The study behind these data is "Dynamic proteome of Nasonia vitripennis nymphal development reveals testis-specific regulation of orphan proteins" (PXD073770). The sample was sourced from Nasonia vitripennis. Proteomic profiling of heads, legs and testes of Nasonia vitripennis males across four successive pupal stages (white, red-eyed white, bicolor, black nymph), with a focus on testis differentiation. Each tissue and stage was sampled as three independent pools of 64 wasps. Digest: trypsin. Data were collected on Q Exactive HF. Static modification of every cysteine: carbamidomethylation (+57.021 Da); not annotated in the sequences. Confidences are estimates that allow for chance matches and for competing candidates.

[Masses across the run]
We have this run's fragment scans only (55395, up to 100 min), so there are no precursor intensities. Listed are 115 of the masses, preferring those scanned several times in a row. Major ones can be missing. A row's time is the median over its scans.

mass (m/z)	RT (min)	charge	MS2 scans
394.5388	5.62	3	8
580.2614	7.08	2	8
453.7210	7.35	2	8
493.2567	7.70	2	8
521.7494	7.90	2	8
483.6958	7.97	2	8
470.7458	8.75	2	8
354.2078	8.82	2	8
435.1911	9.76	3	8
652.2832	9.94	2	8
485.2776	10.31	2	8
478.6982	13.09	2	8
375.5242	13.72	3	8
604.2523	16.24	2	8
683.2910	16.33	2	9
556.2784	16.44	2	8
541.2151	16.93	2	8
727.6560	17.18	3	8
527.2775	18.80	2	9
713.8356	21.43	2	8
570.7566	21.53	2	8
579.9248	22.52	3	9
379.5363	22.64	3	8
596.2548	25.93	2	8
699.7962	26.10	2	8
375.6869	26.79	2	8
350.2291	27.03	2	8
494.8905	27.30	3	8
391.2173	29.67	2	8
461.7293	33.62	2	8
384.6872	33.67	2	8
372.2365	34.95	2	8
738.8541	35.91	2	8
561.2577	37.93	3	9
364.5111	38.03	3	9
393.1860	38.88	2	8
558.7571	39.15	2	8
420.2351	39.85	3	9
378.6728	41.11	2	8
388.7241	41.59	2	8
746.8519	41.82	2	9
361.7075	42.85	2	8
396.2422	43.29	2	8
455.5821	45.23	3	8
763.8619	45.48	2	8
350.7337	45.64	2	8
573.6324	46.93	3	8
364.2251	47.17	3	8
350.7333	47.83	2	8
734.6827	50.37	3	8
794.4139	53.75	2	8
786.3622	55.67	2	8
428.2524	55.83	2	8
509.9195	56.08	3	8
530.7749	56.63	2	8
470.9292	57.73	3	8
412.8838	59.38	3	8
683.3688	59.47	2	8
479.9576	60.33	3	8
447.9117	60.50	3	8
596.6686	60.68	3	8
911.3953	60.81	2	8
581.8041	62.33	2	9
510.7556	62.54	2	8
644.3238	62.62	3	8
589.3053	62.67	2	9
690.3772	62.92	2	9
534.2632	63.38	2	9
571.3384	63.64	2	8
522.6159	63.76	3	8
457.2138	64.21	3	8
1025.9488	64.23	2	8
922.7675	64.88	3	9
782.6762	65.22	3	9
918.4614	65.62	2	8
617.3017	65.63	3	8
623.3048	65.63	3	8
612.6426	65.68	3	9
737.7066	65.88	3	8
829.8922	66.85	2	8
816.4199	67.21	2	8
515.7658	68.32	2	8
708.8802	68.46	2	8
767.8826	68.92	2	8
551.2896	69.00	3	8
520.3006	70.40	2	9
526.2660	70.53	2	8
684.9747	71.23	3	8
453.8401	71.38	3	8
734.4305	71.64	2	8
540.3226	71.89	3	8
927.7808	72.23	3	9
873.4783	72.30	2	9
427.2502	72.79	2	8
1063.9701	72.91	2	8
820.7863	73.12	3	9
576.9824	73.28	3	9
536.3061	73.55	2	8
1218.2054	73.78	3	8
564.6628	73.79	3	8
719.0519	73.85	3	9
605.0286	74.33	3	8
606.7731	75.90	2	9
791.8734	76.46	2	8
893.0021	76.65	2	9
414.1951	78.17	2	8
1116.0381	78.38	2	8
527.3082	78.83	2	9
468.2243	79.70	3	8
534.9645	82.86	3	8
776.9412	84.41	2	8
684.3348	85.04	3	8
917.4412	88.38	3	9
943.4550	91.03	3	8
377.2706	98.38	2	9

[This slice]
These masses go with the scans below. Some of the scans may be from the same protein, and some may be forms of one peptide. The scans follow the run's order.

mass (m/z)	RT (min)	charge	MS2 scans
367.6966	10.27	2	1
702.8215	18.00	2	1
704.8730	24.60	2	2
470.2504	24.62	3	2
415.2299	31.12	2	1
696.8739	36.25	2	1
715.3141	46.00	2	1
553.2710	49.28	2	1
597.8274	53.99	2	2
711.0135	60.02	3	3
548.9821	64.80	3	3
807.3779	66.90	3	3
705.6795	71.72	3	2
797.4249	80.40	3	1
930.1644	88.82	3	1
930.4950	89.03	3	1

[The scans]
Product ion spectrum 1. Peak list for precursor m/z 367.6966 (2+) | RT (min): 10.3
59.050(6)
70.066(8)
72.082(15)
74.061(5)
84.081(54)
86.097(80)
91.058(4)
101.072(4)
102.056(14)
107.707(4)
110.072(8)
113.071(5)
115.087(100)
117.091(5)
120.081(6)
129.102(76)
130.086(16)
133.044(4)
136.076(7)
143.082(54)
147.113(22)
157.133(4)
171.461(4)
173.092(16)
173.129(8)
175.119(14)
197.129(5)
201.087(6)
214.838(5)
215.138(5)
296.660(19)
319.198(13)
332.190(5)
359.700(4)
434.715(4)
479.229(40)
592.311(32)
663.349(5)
Ranking:
1. AAICTAK - 0.99
Fragment ions: 74.061 Imm-T, 84.081 Imm-K-NH3, 86.097 Imm-L/I, 115.087 a2, 129.102 y1-H2O, 130.086 y1-NH3, 133.044 Imm-C(cam), 143.082 b2, 147.113 y1, 173.092 int. TA, 296.660 y5++, 319.198 y3, 479.229 y4, 592.311 y5, 663.349 y6

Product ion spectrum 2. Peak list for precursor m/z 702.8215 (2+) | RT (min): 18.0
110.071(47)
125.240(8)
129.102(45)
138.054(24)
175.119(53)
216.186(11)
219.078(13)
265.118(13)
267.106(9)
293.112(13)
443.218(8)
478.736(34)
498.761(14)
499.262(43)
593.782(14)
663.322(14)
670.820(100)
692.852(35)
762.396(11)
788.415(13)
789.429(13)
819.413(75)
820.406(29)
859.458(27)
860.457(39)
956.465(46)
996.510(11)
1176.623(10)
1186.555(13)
Ranking:
1. AM(+15.99)TEHGVCTNLR - 0.99
Fragment ions: 110.071 Imm-H, 175.119 y1, 219.078 b2, 267.106 int. EH, 478.736 y8++, 593.782 y10++, 663.322 y5, 670.820 prec-CH4SO++, 762.396 y6, 819.413 y7, 956.465 y8, 1186.555 y10

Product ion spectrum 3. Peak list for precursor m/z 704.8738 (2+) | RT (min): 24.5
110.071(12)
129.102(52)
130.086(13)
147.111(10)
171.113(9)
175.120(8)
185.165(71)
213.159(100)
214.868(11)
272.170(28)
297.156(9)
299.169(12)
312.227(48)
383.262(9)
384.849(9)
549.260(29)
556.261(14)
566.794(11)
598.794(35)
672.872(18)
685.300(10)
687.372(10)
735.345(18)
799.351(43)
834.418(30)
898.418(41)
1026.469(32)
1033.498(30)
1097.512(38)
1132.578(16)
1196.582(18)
Ranking:
1. VIVAQVNEHM(+15.99)PR - 0.99
Fragment ions: 110.071 Imm-H, 171.113 int. VA, 175.120 y1, 185.165 a2, 213.159 b2, 272.170 y2, 299.169 int. VAQ, 312.227 b3, 383.262 b4, 549.260 y9++, 556.261 y4, 566.794 y10-CH4SO++, 598.794 y10++, 672.872 prec-CH4SO++, 685.300 y5, 799.351 y6, 834.418 y7-CH4SO, 898.418 y7, 1026.469 y8, 1097.512 y9, 1132.578 y10-CH4SO, 1196.582 y10

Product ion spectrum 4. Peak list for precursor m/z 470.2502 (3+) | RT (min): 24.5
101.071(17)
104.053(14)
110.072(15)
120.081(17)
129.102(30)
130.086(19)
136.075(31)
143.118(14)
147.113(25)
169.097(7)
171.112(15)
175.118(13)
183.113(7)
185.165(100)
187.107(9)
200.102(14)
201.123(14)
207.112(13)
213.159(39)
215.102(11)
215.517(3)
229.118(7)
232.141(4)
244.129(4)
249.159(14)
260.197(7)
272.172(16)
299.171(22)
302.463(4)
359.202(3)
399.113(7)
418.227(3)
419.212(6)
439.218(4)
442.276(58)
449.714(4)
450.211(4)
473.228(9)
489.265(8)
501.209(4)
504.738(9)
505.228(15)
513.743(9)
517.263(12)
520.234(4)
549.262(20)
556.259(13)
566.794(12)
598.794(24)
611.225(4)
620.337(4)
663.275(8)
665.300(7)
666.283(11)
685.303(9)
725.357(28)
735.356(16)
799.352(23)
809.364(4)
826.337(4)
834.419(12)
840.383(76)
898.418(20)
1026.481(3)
The same neutral mass as scan 3, at another charge and at about the same time. Recurring here: scan 3's y2, y4, y5, y6, y7, y8, y9++ and y10++.
Ranking:
1. VIVAQVNEHM(+15.99)PR - 0.99
Fragment ions: 101.071 Imm-Q, 104.053 Imm-M, 110.072 Imm-H, 175.118 y1, 185.165 a2, 213.159 b2, 272.172 y2, 299.171 int. VAQ, 419.212 y3, 449.714 y7++, 504.738 y8-H2O++, 505.228 y8-NH3++, 513.743 y8++, 517.263 y9-CH4SO++, 549.262 y9++, 556.259 y4, 566.794 y10-CH4SO++, 598.794 y10++, 685.303 y5, 735.356 y6-CH4SO, 799.352 y6, 834.419 y7-CH4SO, 898.418 y7, 1026.481 y8

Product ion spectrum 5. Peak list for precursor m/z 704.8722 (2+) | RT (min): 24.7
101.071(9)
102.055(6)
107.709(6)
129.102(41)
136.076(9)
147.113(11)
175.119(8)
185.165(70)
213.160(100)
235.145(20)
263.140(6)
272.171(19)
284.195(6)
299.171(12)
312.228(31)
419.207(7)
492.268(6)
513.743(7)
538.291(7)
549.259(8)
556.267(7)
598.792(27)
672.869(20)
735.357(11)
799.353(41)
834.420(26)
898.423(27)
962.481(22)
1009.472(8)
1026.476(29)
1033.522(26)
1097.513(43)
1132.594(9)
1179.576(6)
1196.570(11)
The same neutral mass as scan 4, at another charge and at about the same time. The peaks in common include that scan's y3, y4, y6, y7, y8, y8++, y9++ and y10++.
Ranking:
1. VIVAQVNEHM(+15.99)PR - 0.99
Fragment ions: 101.071 Imm-Q, 102.055 Imm-E, 175.119 y1, 185.165 a2, 213.160 b2, 272.171 y2, 284.195 int. IVA, 299.171 int. VAQ, 312.228 b3, 419.207 y3, 492.268 y4-CH4SO, 513.743 y8++, 549.259 y9++, 556.267 y4, 598.792 y10++, 672.869 prec-CH4SO++, 735.357 y6-CH4SO, 799.353 y6, 834.420 y7-CH4SO, 898.423 y7, 962.481 y8-CH4SO, 1026.476 y8, 1033.522 y9-CH4SO, 1097.513 y9

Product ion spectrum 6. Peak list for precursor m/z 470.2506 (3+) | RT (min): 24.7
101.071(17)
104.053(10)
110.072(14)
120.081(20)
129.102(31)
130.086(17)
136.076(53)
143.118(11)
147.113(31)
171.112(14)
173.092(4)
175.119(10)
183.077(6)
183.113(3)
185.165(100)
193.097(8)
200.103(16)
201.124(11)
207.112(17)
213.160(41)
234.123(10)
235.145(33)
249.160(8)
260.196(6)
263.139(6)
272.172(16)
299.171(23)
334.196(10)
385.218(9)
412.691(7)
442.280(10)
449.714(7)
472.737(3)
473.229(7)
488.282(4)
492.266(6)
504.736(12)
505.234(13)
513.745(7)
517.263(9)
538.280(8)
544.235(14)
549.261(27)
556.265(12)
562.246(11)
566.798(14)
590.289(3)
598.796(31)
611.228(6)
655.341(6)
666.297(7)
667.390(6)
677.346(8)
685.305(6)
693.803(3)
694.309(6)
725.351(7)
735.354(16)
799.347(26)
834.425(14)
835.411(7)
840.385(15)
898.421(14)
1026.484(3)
The same neutral mass as scan 5, at another charge and at about the same time. Recurring here: that scan's y2, y4, y6, y7, y8, y8++, y9++ and y10++.
Ranking:
1. VIVAQVNEHM(+15.99)PR - 0.99
Fragment ions: 101.071 Imm-Q, 104.053 Imm-M, 110.072 Imm-H, 175.119 y1, 185.165 a2, 213.160 b2, 272.172 y2, 299.171 int. VAQ, 449.714 y7++, 492.266 y4-CH4SO, 504.736 y8-H2O++, 505.234 y8-NH3++, 513.745 y8++, 517.263 y9-CH4SO++, 549.261 y9++, 556.265 y4, 566.798 y10-CH4SO++, 598.796 y10++, 655.341 y11++, 685.305 y5, 735.354 y6-CH4SO, 799.347 y6, 834.425 y7-CH4SO, 898.421 y7, 1026.484 y8

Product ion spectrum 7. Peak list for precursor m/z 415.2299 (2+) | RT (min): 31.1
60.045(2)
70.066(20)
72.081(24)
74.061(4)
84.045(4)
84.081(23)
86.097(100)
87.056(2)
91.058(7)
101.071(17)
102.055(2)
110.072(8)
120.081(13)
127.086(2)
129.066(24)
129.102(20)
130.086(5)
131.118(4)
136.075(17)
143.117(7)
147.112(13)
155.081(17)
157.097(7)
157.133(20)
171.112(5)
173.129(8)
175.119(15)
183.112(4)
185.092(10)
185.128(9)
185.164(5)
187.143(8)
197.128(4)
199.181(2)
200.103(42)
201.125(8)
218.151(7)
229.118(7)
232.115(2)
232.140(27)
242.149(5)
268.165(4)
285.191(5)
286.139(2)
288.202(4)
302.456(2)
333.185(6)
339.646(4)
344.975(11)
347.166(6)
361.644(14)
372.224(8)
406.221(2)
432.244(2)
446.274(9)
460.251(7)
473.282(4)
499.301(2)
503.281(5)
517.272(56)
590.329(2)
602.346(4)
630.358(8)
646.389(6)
Ranking:
1. GAALGLDGR - 0.99
Fragment ions: 86.097 Imm-L/I, 101.071 a2, 129.066 b2, 143.117 int. LG-CO, 157.133 int. AL-CO, 171.112 int. LG, 175.119 y1, 185.128 int. AL, 200.103 b3, 201.125 int. LD-CO, 229.118 int. LD, 232.140 y2, 242.149 int. ALG, 286.139 int. GLD, 347.166 y3, 406.221 prec-H2O++, 460.251 y4, 517.272 y5, 630.358 y6

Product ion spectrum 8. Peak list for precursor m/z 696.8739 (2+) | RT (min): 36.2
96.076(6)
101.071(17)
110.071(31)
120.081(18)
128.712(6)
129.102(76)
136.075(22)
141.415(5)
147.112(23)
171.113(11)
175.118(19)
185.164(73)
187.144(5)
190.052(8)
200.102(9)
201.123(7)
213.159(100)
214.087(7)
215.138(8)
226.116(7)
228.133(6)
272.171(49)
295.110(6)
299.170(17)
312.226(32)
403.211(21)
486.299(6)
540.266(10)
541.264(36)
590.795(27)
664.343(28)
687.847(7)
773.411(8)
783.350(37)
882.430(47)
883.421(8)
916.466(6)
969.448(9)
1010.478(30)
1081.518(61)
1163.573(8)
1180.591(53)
Against scan 4, this peptide measures about 16.00 Da lighter. The peaks in common include that scan's b2, y1 and y2. Moved by the same mass: scan 4's y3 to 403.211, y4 to 540.266, y6 to 783.350, y7 to 882.430, y8 to 1010.478.
Ranking:
1. VIVAQVNEHMPR - 0.99
Fragment ions: 101.071 Imm-Q, 110.071 Imm-H, 171.113 int. VA, 175.118 y1, 185.164 a2, 200.102 int. AQ, 213.159 b2, 228.133 int. QV, 272.171 y2, 299.170 int. VAQ, 312.226 b3, 403.211 y3, 540.266 y4, 541.264 y9++, 590.795 y10++, 783.350 y6, 882.430 y7, 1010.478 y8, 1081.518 y9, 1163.573 y10-NH3, 1180.591 y10

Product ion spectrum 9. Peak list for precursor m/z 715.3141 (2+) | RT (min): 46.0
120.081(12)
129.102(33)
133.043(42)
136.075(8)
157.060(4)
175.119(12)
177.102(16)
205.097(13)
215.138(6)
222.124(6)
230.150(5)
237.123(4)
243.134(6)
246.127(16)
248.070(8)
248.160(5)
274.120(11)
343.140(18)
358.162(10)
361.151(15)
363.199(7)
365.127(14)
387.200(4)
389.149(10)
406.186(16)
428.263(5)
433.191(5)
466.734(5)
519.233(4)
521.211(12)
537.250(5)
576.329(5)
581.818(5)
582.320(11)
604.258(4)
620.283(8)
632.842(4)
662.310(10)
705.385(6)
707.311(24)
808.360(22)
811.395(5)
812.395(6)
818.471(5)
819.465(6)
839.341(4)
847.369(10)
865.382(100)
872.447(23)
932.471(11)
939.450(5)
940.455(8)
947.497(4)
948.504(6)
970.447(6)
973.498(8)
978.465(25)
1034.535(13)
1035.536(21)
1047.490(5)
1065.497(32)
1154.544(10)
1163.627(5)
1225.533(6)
Ranking:
1. GFCSLGTSVDCAR - 0.99
Fragment ions: 120.081 Imm-F, 133.043 Imm-C(cam), 175.119 y1, 177.102 a2, 205.097 b2, 248.070 int. CS, 343.140 int. CSL-H2O, 361.151 int. CSL, 365.127 b3, 406.186 y3, 433.191 y8++, 521.211 y4, 604.258 b6-H2O, 620.283 y5, 707.311 y6, 808.360 y7, 847.369 y8-H2O, 865.382 y8, 978.465 y9, 1047.490 y10-H2O, 1065.497 y10, 1225.533 y11
Probably mixed in: IEDVTPIPSDSTR (2+, m/z 715.36): 243.134 b2, 358.162 b3, 363.199 y3, 662.310 y6, 872.447 y8, 973.498 y9

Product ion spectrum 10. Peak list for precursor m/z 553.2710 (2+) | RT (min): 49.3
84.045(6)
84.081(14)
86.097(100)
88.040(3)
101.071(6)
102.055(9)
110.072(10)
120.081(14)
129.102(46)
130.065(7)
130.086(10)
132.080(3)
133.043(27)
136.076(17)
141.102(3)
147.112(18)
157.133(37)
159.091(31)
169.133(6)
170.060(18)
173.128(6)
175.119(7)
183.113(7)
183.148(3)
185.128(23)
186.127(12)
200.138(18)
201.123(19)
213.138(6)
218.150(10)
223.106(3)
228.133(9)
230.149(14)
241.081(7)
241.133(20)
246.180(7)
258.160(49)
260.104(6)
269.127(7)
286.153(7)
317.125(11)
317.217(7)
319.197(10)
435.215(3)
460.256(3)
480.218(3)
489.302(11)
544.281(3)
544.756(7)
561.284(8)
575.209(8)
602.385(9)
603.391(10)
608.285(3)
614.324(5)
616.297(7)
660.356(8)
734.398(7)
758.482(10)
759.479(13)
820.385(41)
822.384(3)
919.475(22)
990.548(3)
Ranking:
1. WVCVEDAVK - 0.99
Fragment ions: 84.045 Imm-E-H2O, 84.081 Imm-K-NH3, 88.040 Imm-D, 102.055 Imm-E, 129.102 y1-H2O, 130.086 y1-NH3, 133.043 Imm-C(cam), 147.112 y1, 159.091 Imm-W, 246.180 y2, 258.160 a2, 286.153 b2, 317.217 y3, 544.756 prec-NH3++, 561.284 y5, 660.356 y6, 820.385 y7

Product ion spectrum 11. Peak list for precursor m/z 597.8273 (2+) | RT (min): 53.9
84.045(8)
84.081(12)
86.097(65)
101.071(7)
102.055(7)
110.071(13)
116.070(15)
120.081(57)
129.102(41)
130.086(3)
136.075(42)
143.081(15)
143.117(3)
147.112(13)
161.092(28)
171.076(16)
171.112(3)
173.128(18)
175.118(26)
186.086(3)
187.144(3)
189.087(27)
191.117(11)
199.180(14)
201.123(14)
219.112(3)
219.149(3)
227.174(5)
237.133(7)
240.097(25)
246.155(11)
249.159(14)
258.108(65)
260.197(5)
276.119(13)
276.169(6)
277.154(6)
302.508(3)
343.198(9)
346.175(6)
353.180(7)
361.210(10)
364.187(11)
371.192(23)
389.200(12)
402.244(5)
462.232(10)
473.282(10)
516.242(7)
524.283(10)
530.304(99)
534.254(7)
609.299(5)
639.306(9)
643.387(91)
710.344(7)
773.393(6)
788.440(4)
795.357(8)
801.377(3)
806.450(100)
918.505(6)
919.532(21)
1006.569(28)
Ranking:
1. STSLYIGANLR - 0.99
Fragment ions: 86.097 Imm-L/I, 136.075 Imm-Y, 143.117 int. IG-CO, 161.092 a2, 171.076 b2-H2O, 171.112 int. IG, 173.128 int. SL-CO, 175.118 y1, 186.086 int. AN, 189.087 b2, 201.123 int. SL, 249.159 int. LY-CO, 258.108 b3-H2O, 276.119 b3, 277.154 int. LY, 346.175 int. SLY-H2O, 361.210 a4, 364.187 int. SLY, 371.192 b4-H2O, 389.200 b4, 402.244 y3, 473.282 y4, 530.304 y5, 534.254 b5-H2O, 643.387 y6, 806.450 y7, 919.532 y8, 1006.569 y9

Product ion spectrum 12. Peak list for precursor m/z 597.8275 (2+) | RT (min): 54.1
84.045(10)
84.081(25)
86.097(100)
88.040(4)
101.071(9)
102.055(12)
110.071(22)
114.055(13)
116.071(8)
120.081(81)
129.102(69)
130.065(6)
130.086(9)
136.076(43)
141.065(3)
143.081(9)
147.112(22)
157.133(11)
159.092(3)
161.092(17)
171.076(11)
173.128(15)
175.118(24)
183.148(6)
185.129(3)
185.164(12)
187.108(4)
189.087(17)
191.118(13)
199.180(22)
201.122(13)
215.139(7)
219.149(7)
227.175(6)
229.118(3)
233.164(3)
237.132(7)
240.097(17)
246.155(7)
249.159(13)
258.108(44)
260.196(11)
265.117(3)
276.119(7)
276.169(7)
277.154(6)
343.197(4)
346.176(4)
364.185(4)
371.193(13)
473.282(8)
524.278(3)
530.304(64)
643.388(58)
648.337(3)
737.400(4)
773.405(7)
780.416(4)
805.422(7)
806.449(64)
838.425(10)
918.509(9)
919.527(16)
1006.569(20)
Same precursor as scan 11 and at about the same time. Recurring here: that scan's b3, y1, y4, y5, y6, y7, y8 and y9.
Ranking:
1. STSLYIGANLR - 0.99
Fragment ions: 86.097 Imm-L/I, 136.076 Imm-Y, 161.092 a2, 171.076 b2-H2O, 173.128 int. SL-CO, 175.118 y1, 189.087 b2, 201.122 int. SL, 249.159 int. LY-CO, 258.108 b3-H2O, 276.119 b3, 277.154 int. LY, 346.176 int. SLY-H2O, 364.185 int. SLY, 371.193 b4-H2O, 473.282 y4, 530.304 y5, 643.388 y6, 806.449 y7, 919.527 y8, 1006.569 y9

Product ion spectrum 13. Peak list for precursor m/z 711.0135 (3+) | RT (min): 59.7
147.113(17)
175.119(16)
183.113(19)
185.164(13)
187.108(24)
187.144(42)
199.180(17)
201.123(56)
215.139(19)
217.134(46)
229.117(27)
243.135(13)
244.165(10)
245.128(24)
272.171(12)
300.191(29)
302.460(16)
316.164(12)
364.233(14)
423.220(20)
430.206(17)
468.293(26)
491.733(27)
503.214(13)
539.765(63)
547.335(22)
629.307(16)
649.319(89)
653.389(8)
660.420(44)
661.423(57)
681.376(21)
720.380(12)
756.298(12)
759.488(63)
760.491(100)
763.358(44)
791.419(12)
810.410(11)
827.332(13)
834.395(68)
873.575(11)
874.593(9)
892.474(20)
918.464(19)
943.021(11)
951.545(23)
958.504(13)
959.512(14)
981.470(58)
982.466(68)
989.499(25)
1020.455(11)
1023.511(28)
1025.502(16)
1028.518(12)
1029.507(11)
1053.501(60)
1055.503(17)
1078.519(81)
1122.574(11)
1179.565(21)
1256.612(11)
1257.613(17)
Ranking:
1. LIHM(+15.99)GLEGDAPFANPEFEK - 0.99
Fragment ions: 147.113 y1, 199.180 a2, 316.164 y5-H2O++, 364.233 b3, 423.220 y3, 430.206 int. PFAN, 491.733 b9++, 503.214 int. PEFE, 539.765 y9++, 649.319 y5, 681.376 b6, 763.358 y6, 810.410 b7, 834.395 y7, 918.464 b9-CH4SO, 981.470 y8, 982.466 b9, 989.499 b10-CH4SO, 1025.502 a10, 1053.501 b10, 1078.519 y9
Probably mixed in: SVLVMTAATSLNSK (2+, m/z 711.39): 187.108 b2, 300.191 b3, 791.419 y8, 892.474 y9, 1023.511 y10, 1122.574 y11

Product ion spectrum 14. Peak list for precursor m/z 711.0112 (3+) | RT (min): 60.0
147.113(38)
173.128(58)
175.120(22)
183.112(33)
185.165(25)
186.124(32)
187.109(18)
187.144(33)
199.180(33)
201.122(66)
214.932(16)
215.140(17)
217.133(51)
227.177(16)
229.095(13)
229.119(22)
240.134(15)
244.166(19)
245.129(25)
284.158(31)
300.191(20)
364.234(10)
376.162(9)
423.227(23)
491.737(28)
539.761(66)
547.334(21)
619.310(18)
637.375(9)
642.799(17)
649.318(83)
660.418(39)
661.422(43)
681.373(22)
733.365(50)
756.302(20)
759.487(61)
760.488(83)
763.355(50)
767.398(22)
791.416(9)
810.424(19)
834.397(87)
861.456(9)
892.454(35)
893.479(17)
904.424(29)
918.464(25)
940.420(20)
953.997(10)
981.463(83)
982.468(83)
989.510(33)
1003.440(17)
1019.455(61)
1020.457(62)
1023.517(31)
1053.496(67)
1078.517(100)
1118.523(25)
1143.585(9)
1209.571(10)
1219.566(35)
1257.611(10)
The same precursor as scan 13 and at about the same time. The peaks in common include that scan's y1, y3, y5, y6, y7, y8, y9 and y9++.
Ranking:
1. LIHM(+15.99)GLEGDAPFANPEFEK - 0.99
Fragment ions: 147.113 y1, 199.180 a2, 227.177 b2, 364.234 b3, 423.227 y3, 491.737 b9++, 539.761 y9++, 649.318 y5, 681.373 b6, 763.355 y6, 810.424 b7, 834.397 y7, 918.464 b9-CH4SO, 981.463 y8, 982.468 b9, 989.510 b10-CH4SO, 1053.496 b10, 1078.517 y9

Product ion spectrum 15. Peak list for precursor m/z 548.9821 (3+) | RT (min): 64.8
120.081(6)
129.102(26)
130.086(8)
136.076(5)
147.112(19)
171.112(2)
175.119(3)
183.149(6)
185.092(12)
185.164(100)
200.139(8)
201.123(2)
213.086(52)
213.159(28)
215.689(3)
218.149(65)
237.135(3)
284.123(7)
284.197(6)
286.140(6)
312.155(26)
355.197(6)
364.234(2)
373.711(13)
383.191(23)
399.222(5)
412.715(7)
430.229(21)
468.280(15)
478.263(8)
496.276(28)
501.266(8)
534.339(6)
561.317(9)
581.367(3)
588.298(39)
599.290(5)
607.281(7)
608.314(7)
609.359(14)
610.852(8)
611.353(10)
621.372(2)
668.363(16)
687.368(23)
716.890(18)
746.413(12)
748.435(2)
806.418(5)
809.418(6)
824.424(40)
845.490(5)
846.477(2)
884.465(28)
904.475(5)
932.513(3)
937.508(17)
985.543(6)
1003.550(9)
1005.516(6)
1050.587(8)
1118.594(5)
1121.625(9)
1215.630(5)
Ranking:
1. LVPDVALIHVSAPDAK - 0.99
Fragment ions: 129.102 y1-H2O, 130.086 y1-NH3, 147.112 y1, 171.112 int. VA, 185.092 int. PD-CO, 185.164 a2, 200.139 y2-H2O, 201.123 y2-NH3, 213.086 int. PD, 213.159 b2, 218.149 y2, 237.135 int. HV, 284.123 int. APD, 284.197 int. VAL, 286.140 y6-NH3++, 312.155 int. VPD, 355.197 int. VSAP, 364.234 int. LIH, 383.191 int. PDVA, 399.222 int. DVAL, 412.715 y8++, 430.229 y4, 478.263 y14+++, 496.276 int. PDVAL, 501.266 y5, 561.317 y11++, 588.298 y6, 609.359 int. PDVALI, 610.852 y12++, 611.353 y12++ isotope, 668.363 y13++, 687.368 y7, 716.890 y14++, 806.418 y8-H2O, 824.424 y8, 937.508 y9, 1050.587 y10, 1121.625 y11

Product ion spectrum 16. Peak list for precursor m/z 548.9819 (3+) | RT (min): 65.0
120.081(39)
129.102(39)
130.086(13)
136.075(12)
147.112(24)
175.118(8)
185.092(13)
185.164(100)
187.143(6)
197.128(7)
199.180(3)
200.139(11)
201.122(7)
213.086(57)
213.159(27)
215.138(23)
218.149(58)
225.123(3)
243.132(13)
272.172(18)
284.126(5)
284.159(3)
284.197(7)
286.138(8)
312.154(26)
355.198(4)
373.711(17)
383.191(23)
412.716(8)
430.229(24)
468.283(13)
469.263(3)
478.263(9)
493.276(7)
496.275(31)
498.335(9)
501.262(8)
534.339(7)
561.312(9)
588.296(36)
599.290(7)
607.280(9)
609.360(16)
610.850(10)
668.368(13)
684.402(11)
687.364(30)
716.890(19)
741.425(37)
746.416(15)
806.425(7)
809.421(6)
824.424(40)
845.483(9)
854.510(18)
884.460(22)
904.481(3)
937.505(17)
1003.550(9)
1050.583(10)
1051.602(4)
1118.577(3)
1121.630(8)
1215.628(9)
The same precursor as scan 15 and at about the same time. Recurring here: that scan's y9, y10, y11, y11++, y12++, y13++, y14++ and y14+++.
Ranking:
1. LVPDVALIHVSAPDAK - 0.99
Fragment ions: 129.102 y1-H2O, 130.086 y1-NH3, 147.112 y1, 185.092 int. PD-CO, 185.164 a2, 197.128 int. VP, 200.139 y2-H2O, 201.122 y2-NH3, 213.086 int. PD, 213.159 b2, 218.149 y2, 284.126 int. APD, 284.197 int. VAL, 286.138 y6-NH3++, 312.154 int. VPD, 355.198 int. VSAP, 383.191 int. PDVA, 412.716 y8++, 430.229 y4, 469.263 y9++, 478.263 y14+++, 496.275 int. PDVAL, 501.262 y5, 561.312 y11++, 588.296 y6, 609.360 int. PDVALI, 610.850 y12++, 668.368 y13++, 687.364 y7, 716.890 y14++, 824.424 y8, 937.505 y9, 1050.583 y10, 1121.630 y11

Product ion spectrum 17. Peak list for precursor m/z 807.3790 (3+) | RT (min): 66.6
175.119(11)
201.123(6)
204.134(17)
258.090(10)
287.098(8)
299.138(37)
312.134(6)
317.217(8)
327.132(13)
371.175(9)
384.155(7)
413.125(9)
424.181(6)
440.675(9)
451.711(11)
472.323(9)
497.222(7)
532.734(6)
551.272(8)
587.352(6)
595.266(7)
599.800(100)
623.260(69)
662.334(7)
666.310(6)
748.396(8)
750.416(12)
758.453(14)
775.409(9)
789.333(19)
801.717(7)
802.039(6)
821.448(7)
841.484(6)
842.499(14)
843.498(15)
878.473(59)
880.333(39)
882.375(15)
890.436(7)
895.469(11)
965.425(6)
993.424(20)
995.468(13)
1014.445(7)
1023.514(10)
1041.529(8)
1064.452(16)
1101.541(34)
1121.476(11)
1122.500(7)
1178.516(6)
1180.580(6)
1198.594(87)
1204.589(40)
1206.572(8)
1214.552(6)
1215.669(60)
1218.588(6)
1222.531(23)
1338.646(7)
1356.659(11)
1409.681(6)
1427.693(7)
Ranking:
1. HDCPLPCIAGTPPNDIESEIGK - 0.99
Fragment ions: 204.134 y2, 258.090 int. CP, 312.134 b5++, 317.217 y3, 327.132 int. PND, 371.175 int. CPL, 413.125 b3, 424.181 int. PPND, 440.675 b7++, 497.222 b8++, 532.734 b9++, 551.272 y10++, 595.266 a5, 599.800 y11++, 623.260 b5, 662.334 y6, 666.310 int. PPNDIE, 775.409 y7, 880.333 b7, 890.436 y8, 965.425 a8, 993.424 b8, 1064.452 b9, 1101.541 y10, 1121.476 b10, 1180.580 y11-H2O, 1198.594 y11, 1222.531 b11, 1338.646 y13-H2O, 1356.659 y13, 1409.681 y14-H2O, 1427.693 y14

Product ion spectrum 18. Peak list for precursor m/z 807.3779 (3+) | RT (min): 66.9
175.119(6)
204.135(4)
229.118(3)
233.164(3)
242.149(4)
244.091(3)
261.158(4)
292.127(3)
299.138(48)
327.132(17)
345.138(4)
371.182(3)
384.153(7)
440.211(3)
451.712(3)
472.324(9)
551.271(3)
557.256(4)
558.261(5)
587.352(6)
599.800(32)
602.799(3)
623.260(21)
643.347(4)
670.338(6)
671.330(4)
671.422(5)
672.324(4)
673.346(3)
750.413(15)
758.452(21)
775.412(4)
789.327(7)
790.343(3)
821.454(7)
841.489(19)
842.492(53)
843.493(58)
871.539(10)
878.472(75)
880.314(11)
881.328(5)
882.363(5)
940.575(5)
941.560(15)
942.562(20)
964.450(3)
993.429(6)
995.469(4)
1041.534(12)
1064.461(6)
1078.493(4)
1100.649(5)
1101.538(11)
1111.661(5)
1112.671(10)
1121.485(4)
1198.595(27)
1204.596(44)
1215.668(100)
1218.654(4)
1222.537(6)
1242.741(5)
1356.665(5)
Same precursor as scan 17 and at about the same time. Recurring here: scan 17's b11, y2, y7, y10, y10++, y11, y11++ and y13.
Ranking:
1. HDCPLPCIAGTPPNDIESEIGK - 0.90
Fragment ions: 204.135 y2, 551.271 y10++, 599.800 y11++, 623.260 b5, 775.412 y7, 993.429 b8, 1064.461 b9, 1101.538 y10, 1121.485 b10, 1198.595 y11, 1222.537 b11, 1356.665 y13

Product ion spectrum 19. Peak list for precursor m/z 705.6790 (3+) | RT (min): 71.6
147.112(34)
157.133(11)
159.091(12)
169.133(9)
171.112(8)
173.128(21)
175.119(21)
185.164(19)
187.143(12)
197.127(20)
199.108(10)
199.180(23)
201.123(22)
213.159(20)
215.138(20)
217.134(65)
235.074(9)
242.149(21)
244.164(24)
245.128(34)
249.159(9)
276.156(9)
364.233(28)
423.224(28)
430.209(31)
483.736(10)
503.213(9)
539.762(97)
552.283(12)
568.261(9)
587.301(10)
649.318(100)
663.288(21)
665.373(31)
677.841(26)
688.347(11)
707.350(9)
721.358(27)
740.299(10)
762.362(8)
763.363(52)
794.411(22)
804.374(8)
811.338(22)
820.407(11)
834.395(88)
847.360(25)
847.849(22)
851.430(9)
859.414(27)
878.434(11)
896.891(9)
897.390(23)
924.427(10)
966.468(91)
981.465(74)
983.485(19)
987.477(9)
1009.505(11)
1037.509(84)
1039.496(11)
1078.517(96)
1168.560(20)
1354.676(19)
Relative to scan 14, the neutral mass is about 16.00 Da lighter. Recurring here: that scan's y1, y3, y5, y6, y7, y8, y9 and y9++. Moved by the same mass, divided by the ion's charge: scan 14's b6 to 665.373, b7 to 794.411, b9 to 966.468, b9++ to 483.736, b10 to 1037.509.
Ranking:
1. LIHMGLEGDAPFANPEFEK - 0.99
Fragment ions: 147.112 y1, 171.112 int. GL, 199.180 a2, 217.134 int. PF-CO, 245.128 int. PF, 276.156 y2, 364.233 b3, 423.224 y3, 430.209 int. PFAN, 483.736 b9++, 503.213 int. PEFE, 539.762 y9++, 649.318 y5, 665.373 b6, 763.363 y6, 794.411 b7, 834.395 y7, 851.430 b8, 966.468 b9, 981.465 y8, 1009.505 a10, 1037.509 b10, 1078.517 y9

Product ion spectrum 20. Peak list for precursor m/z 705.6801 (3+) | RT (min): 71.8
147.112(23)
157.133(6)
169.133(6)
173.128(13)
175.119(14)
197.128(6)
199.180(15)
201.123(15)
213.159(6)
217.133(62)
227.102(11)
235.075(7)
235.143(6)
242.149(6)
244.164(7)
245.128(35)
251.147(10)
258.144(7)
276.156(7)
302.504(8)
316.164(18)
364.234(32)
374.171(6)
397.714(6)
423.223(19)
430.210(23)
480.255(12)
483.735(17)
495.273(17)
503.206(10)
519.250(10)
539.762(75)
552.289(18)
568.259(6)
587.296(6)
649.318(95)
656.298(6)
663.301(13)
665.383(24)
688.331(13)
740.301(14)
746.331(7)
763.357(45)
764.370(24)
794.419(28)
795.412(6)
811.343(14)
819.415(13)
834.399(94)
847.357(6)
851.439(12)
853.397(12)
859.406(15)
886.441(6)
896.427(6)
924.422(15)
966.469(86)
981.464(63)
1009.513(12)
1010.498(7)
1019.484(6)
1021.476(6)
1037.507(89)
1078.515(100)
The same precursor as scan 19 and at about the same time. Shared peaks include that scan's y2, y3, y5, y6, y7, y8, y9 and y9++.
Ranking:
1. LIHMGLEGDAPFANPEFEK - 0.99
Fragment ions: 147.112 y1, 199.180 a2, 217.133 int. PF-CO, 227.102 int. PE, 245.128 int. PF, 251.147 int. IH, 258.144 y2-H2O, 276.156 y2, 316.164 int. APF, 364.234 b3, 374.171 int. PEF, 397.714 b7++, 423.223 y3, 430.210 int. PFAN, 483.735 b9++, 495.273 b4, 519.250 b10++, 539.762 y9++, 552.289 b5, 649.318 y5, 656.298 int. PFANPE, 665.383 b6, 746.331 y6-NH3, 763.357 y6, 794.419 b7, 834.399 y7, 851.439 b8, 966.469 b9, 981.464 y8, 1009.513 a10, 1019.484 b10-H2O, 1037.507 b10, 1078.515 y9

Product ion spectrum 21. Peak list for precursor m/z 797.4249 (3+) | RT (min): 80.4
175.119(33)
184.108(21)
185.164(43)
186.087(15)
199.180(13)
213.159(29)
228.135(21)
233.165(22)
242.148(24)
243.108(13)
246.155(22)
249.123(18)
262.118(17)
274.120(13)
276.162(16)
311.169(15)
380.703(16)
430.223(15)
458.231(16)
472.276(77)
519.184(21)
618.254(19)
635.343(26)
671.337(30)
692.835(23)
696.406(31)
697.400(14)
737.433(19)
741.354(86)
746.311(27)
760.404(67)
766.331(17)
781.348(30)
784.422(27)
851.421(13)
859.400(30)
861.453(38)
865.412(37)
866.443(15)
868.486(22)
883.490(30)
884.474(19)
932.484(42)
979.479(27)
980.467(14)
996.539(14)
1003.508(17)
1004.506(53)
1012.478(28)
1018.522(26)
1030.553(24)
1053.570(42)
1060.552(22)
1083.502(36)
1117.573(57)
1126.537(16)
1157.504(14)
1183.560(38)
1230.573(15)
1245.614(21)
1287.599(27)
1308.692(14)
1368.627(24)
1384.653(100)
Ranking:
1. VINSEQLVFIQGGAATPM(+15.99)ELVR isolated at M+2 - 0.98
Fragment ions: 175.119 y1, 185.164 a2, 186.087 int. GGA, 213.159 b2, 243.108 int. QGG, 380.703 y6++, 458.231 y8-NH3++, 671.337 b6, 696.406 y6-CH4SO, 760.404 y6, 784.422 b7, 861.453 y7, 868.486 y8-CH4SO, 883.490 b8, 932.484 y8, 1003.508 y9, 1004.506 y9 isotope, 1030.553 b9, 1053.570 y11-CH4SO, 1060.552 y10, 1117.573 y11, 1245.614 y12

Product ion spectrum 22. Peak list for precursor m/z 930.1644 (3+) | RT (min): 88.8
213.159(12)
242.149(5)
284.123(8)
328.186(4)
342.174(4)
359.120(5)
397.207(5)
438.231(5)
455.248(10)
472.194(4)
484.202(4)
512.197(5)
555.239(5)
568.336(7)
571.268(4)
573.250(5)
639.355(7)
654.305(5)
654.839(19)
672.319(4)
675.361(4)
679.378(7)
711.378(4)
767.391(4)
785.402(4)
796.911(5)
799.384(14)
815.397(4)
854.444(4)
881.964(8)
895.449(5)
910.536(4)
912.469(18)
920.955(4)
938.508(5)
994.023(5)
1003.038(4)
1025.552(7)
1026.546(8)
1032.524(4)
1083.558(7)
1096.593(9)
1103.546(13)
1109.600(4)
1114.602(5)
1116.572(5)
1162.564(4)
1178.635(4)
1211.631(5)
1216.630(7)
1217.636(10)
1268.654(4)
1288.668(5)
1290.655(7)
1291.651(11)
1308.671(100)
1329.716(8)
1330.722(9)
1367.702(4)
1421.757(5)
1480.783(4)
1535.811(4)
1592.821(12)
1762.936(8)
Ranking:
1. LVDDGATLQLGIGNIPDAILCALGNHK - 0.99
Fragment ions: 213.159 b2, 242.149 int. LQ, 284.123 int. PDA, 328.186 b3, 342.174 int. GIGN, 359.120 int. DDGA, 397.207 int. IPDA, 571.268 b6, 639.355 y6, 654.305 b7-H2O, 654.839 y12++, 672.319 b7, 711.378 y13++, 767.391 b8-H2O, 785.402 b8, 796.911 y15++, 799.384 y7, 881.964 y17++, 895.449 b9-H2O, 912.469 y8, 938.508 y18++, 994.023 y19-NH3++, 1025.552 y9, 1026.546 b10, 1083.558 b11, 1096.593 y10, 1109.600 y21++, 1178.635 b12-H2O, 1211.631 y11, 1288.668 y25++, 1290.655 y12-H2O, 1291.651 y12-NH3, 1308.671 y12, 1367.702 b14, 1421.757 y13, 1480.783 b15, 1535.811 y14, 1592.821 y15, 1762.936 y17
Probably mixed in: QEDGVLIAEIDLNLCR (2+, m/z 929.48): 675.361 y5, 1103.546 y9, 1216.630 y10, 1329.716 y11

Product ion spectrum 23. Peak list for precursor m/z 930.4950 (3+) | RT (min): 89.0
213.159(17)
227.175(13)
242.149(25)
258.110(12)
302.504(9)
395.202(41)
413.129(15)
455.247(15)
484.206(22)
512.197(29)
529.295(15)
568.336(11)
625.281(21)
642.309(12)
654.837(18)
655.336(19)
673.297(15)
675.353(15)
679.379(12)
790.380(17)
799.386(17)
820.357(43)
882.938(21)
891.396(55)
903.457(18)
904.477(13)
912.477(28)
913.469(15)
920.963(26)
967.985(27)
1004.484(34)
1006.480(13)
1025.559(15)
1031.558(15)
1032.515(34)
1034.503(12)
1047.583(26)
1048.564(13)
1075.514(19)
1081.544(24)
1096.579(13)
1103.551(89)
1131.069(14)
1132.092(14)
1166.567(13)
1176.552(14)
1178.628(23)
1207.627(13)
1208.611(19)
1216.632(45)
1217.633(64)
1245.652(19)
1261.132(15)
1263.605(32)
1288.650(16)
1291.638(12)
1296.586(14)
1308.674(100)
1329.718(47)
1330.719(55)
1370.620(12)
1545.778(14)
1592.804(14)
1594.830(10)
Ranking:
1. LVDDGATLQLGIGNIPDAILCALGNHK isolated at M+1 - 0.90
Fragment ions: 213.159 b2, 654.837 y12++, 655.336 y12++ isotope, 799.386 y7, 912.477 y8, 913.469 b9, 1025.559 y9, 1096.579 y10, 1178.628 b12-H2O, 1288.650 y25++, 1291.638 y12-NH3, 1308.674 y12, 1592.804 y15

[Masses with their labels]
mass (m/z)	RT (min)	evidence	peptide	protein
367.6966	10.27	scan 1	AAICTAK	Acetyl-CoA hydrolase (A0A7M7G6J4)
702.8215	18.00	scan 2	AM(+15.99)TEHGVCTNLR	Acetyl-CoA hydrolase (A0A7M7G6J4)
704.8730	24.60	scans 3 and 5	VIVAQVNEHM(+15.99)PR	Acetyl-CoA hydrolase (A0A7M7G6J4)
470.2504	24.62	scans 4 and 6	VIVAQVNEHM(+15.99)PR	Acetyl-CoA hydrolase (A0A7M7G6J4)
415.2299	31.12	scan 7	GAALGLDGR	Acetyl-CoA hydrolase (A0A7M7G6J4)
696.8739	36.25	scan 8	VIVAQVNEHMPR	Acetyl-CoA hydrolase (A0A7M7G6J4)
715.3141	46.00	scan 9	GFCSLGTSVDCAR	Acetyl-CoA hydrolase (A0A7M7G6J4)
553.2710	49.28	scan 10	WVCVEDAVK	Acetyl-CoA hydrolase (A0A7M7G6J4)
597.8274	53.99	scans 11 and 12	STSLYIGANLR	Acetyl-CoA hydrolase (A0A7M7G6J4)
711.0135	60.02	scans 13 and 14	LIHM(+15.99)GLEGDAPFANPEFEK	Acetyl-CoA hydrolase (A0A7M7G6J4)
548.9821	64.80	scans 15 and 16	LVPDVALIHVSAPDAK	Acetyl-CoA hydrolase (A0A7M7G6J4)
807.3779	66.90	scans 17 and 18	HDCPLPCIAGTPPNDIESEIGK	Acetyl-CoA hydrolase (A0A7M7G6J4)
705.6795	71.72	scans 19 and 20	LIHMGLEGDAPFANPEFEK	Acetyl-CoA hydrolase (A0A7M7G6J4)
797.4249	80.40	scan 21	VINSEQLVFIQGGAATPM(+15.99)ELVR isolated at M+2	Acetyl-CoA hydrolase (A0A7M7G6J4)
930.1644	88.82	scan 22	LVDDGATLQLGIGNIPDAILCALGNHK	Acetyl-CoA hydrolase (A0A7M7G6J4)
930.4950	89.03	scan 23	LVDDGATLQLGIGNIPDAILCALGNHK isolated at M+1	Acetyl-CoA hydrolase (A0A7M7G6J4)

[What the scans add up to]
- Scans 1, 2, 3, 4, 5, 6, 7, 8, 9, 10, 11, 12, 13, 14, 15, 16, 17, 18, 19, 20, 21, 22 and 23: 12 peptides of Acetyl-CoA hydrolase (100116975, A0A7M7G6J4). These scans cover residues 40-82, 86-104, 108-118, 145-192, 210-231, 237-263 and 375-383 of its 470 residues.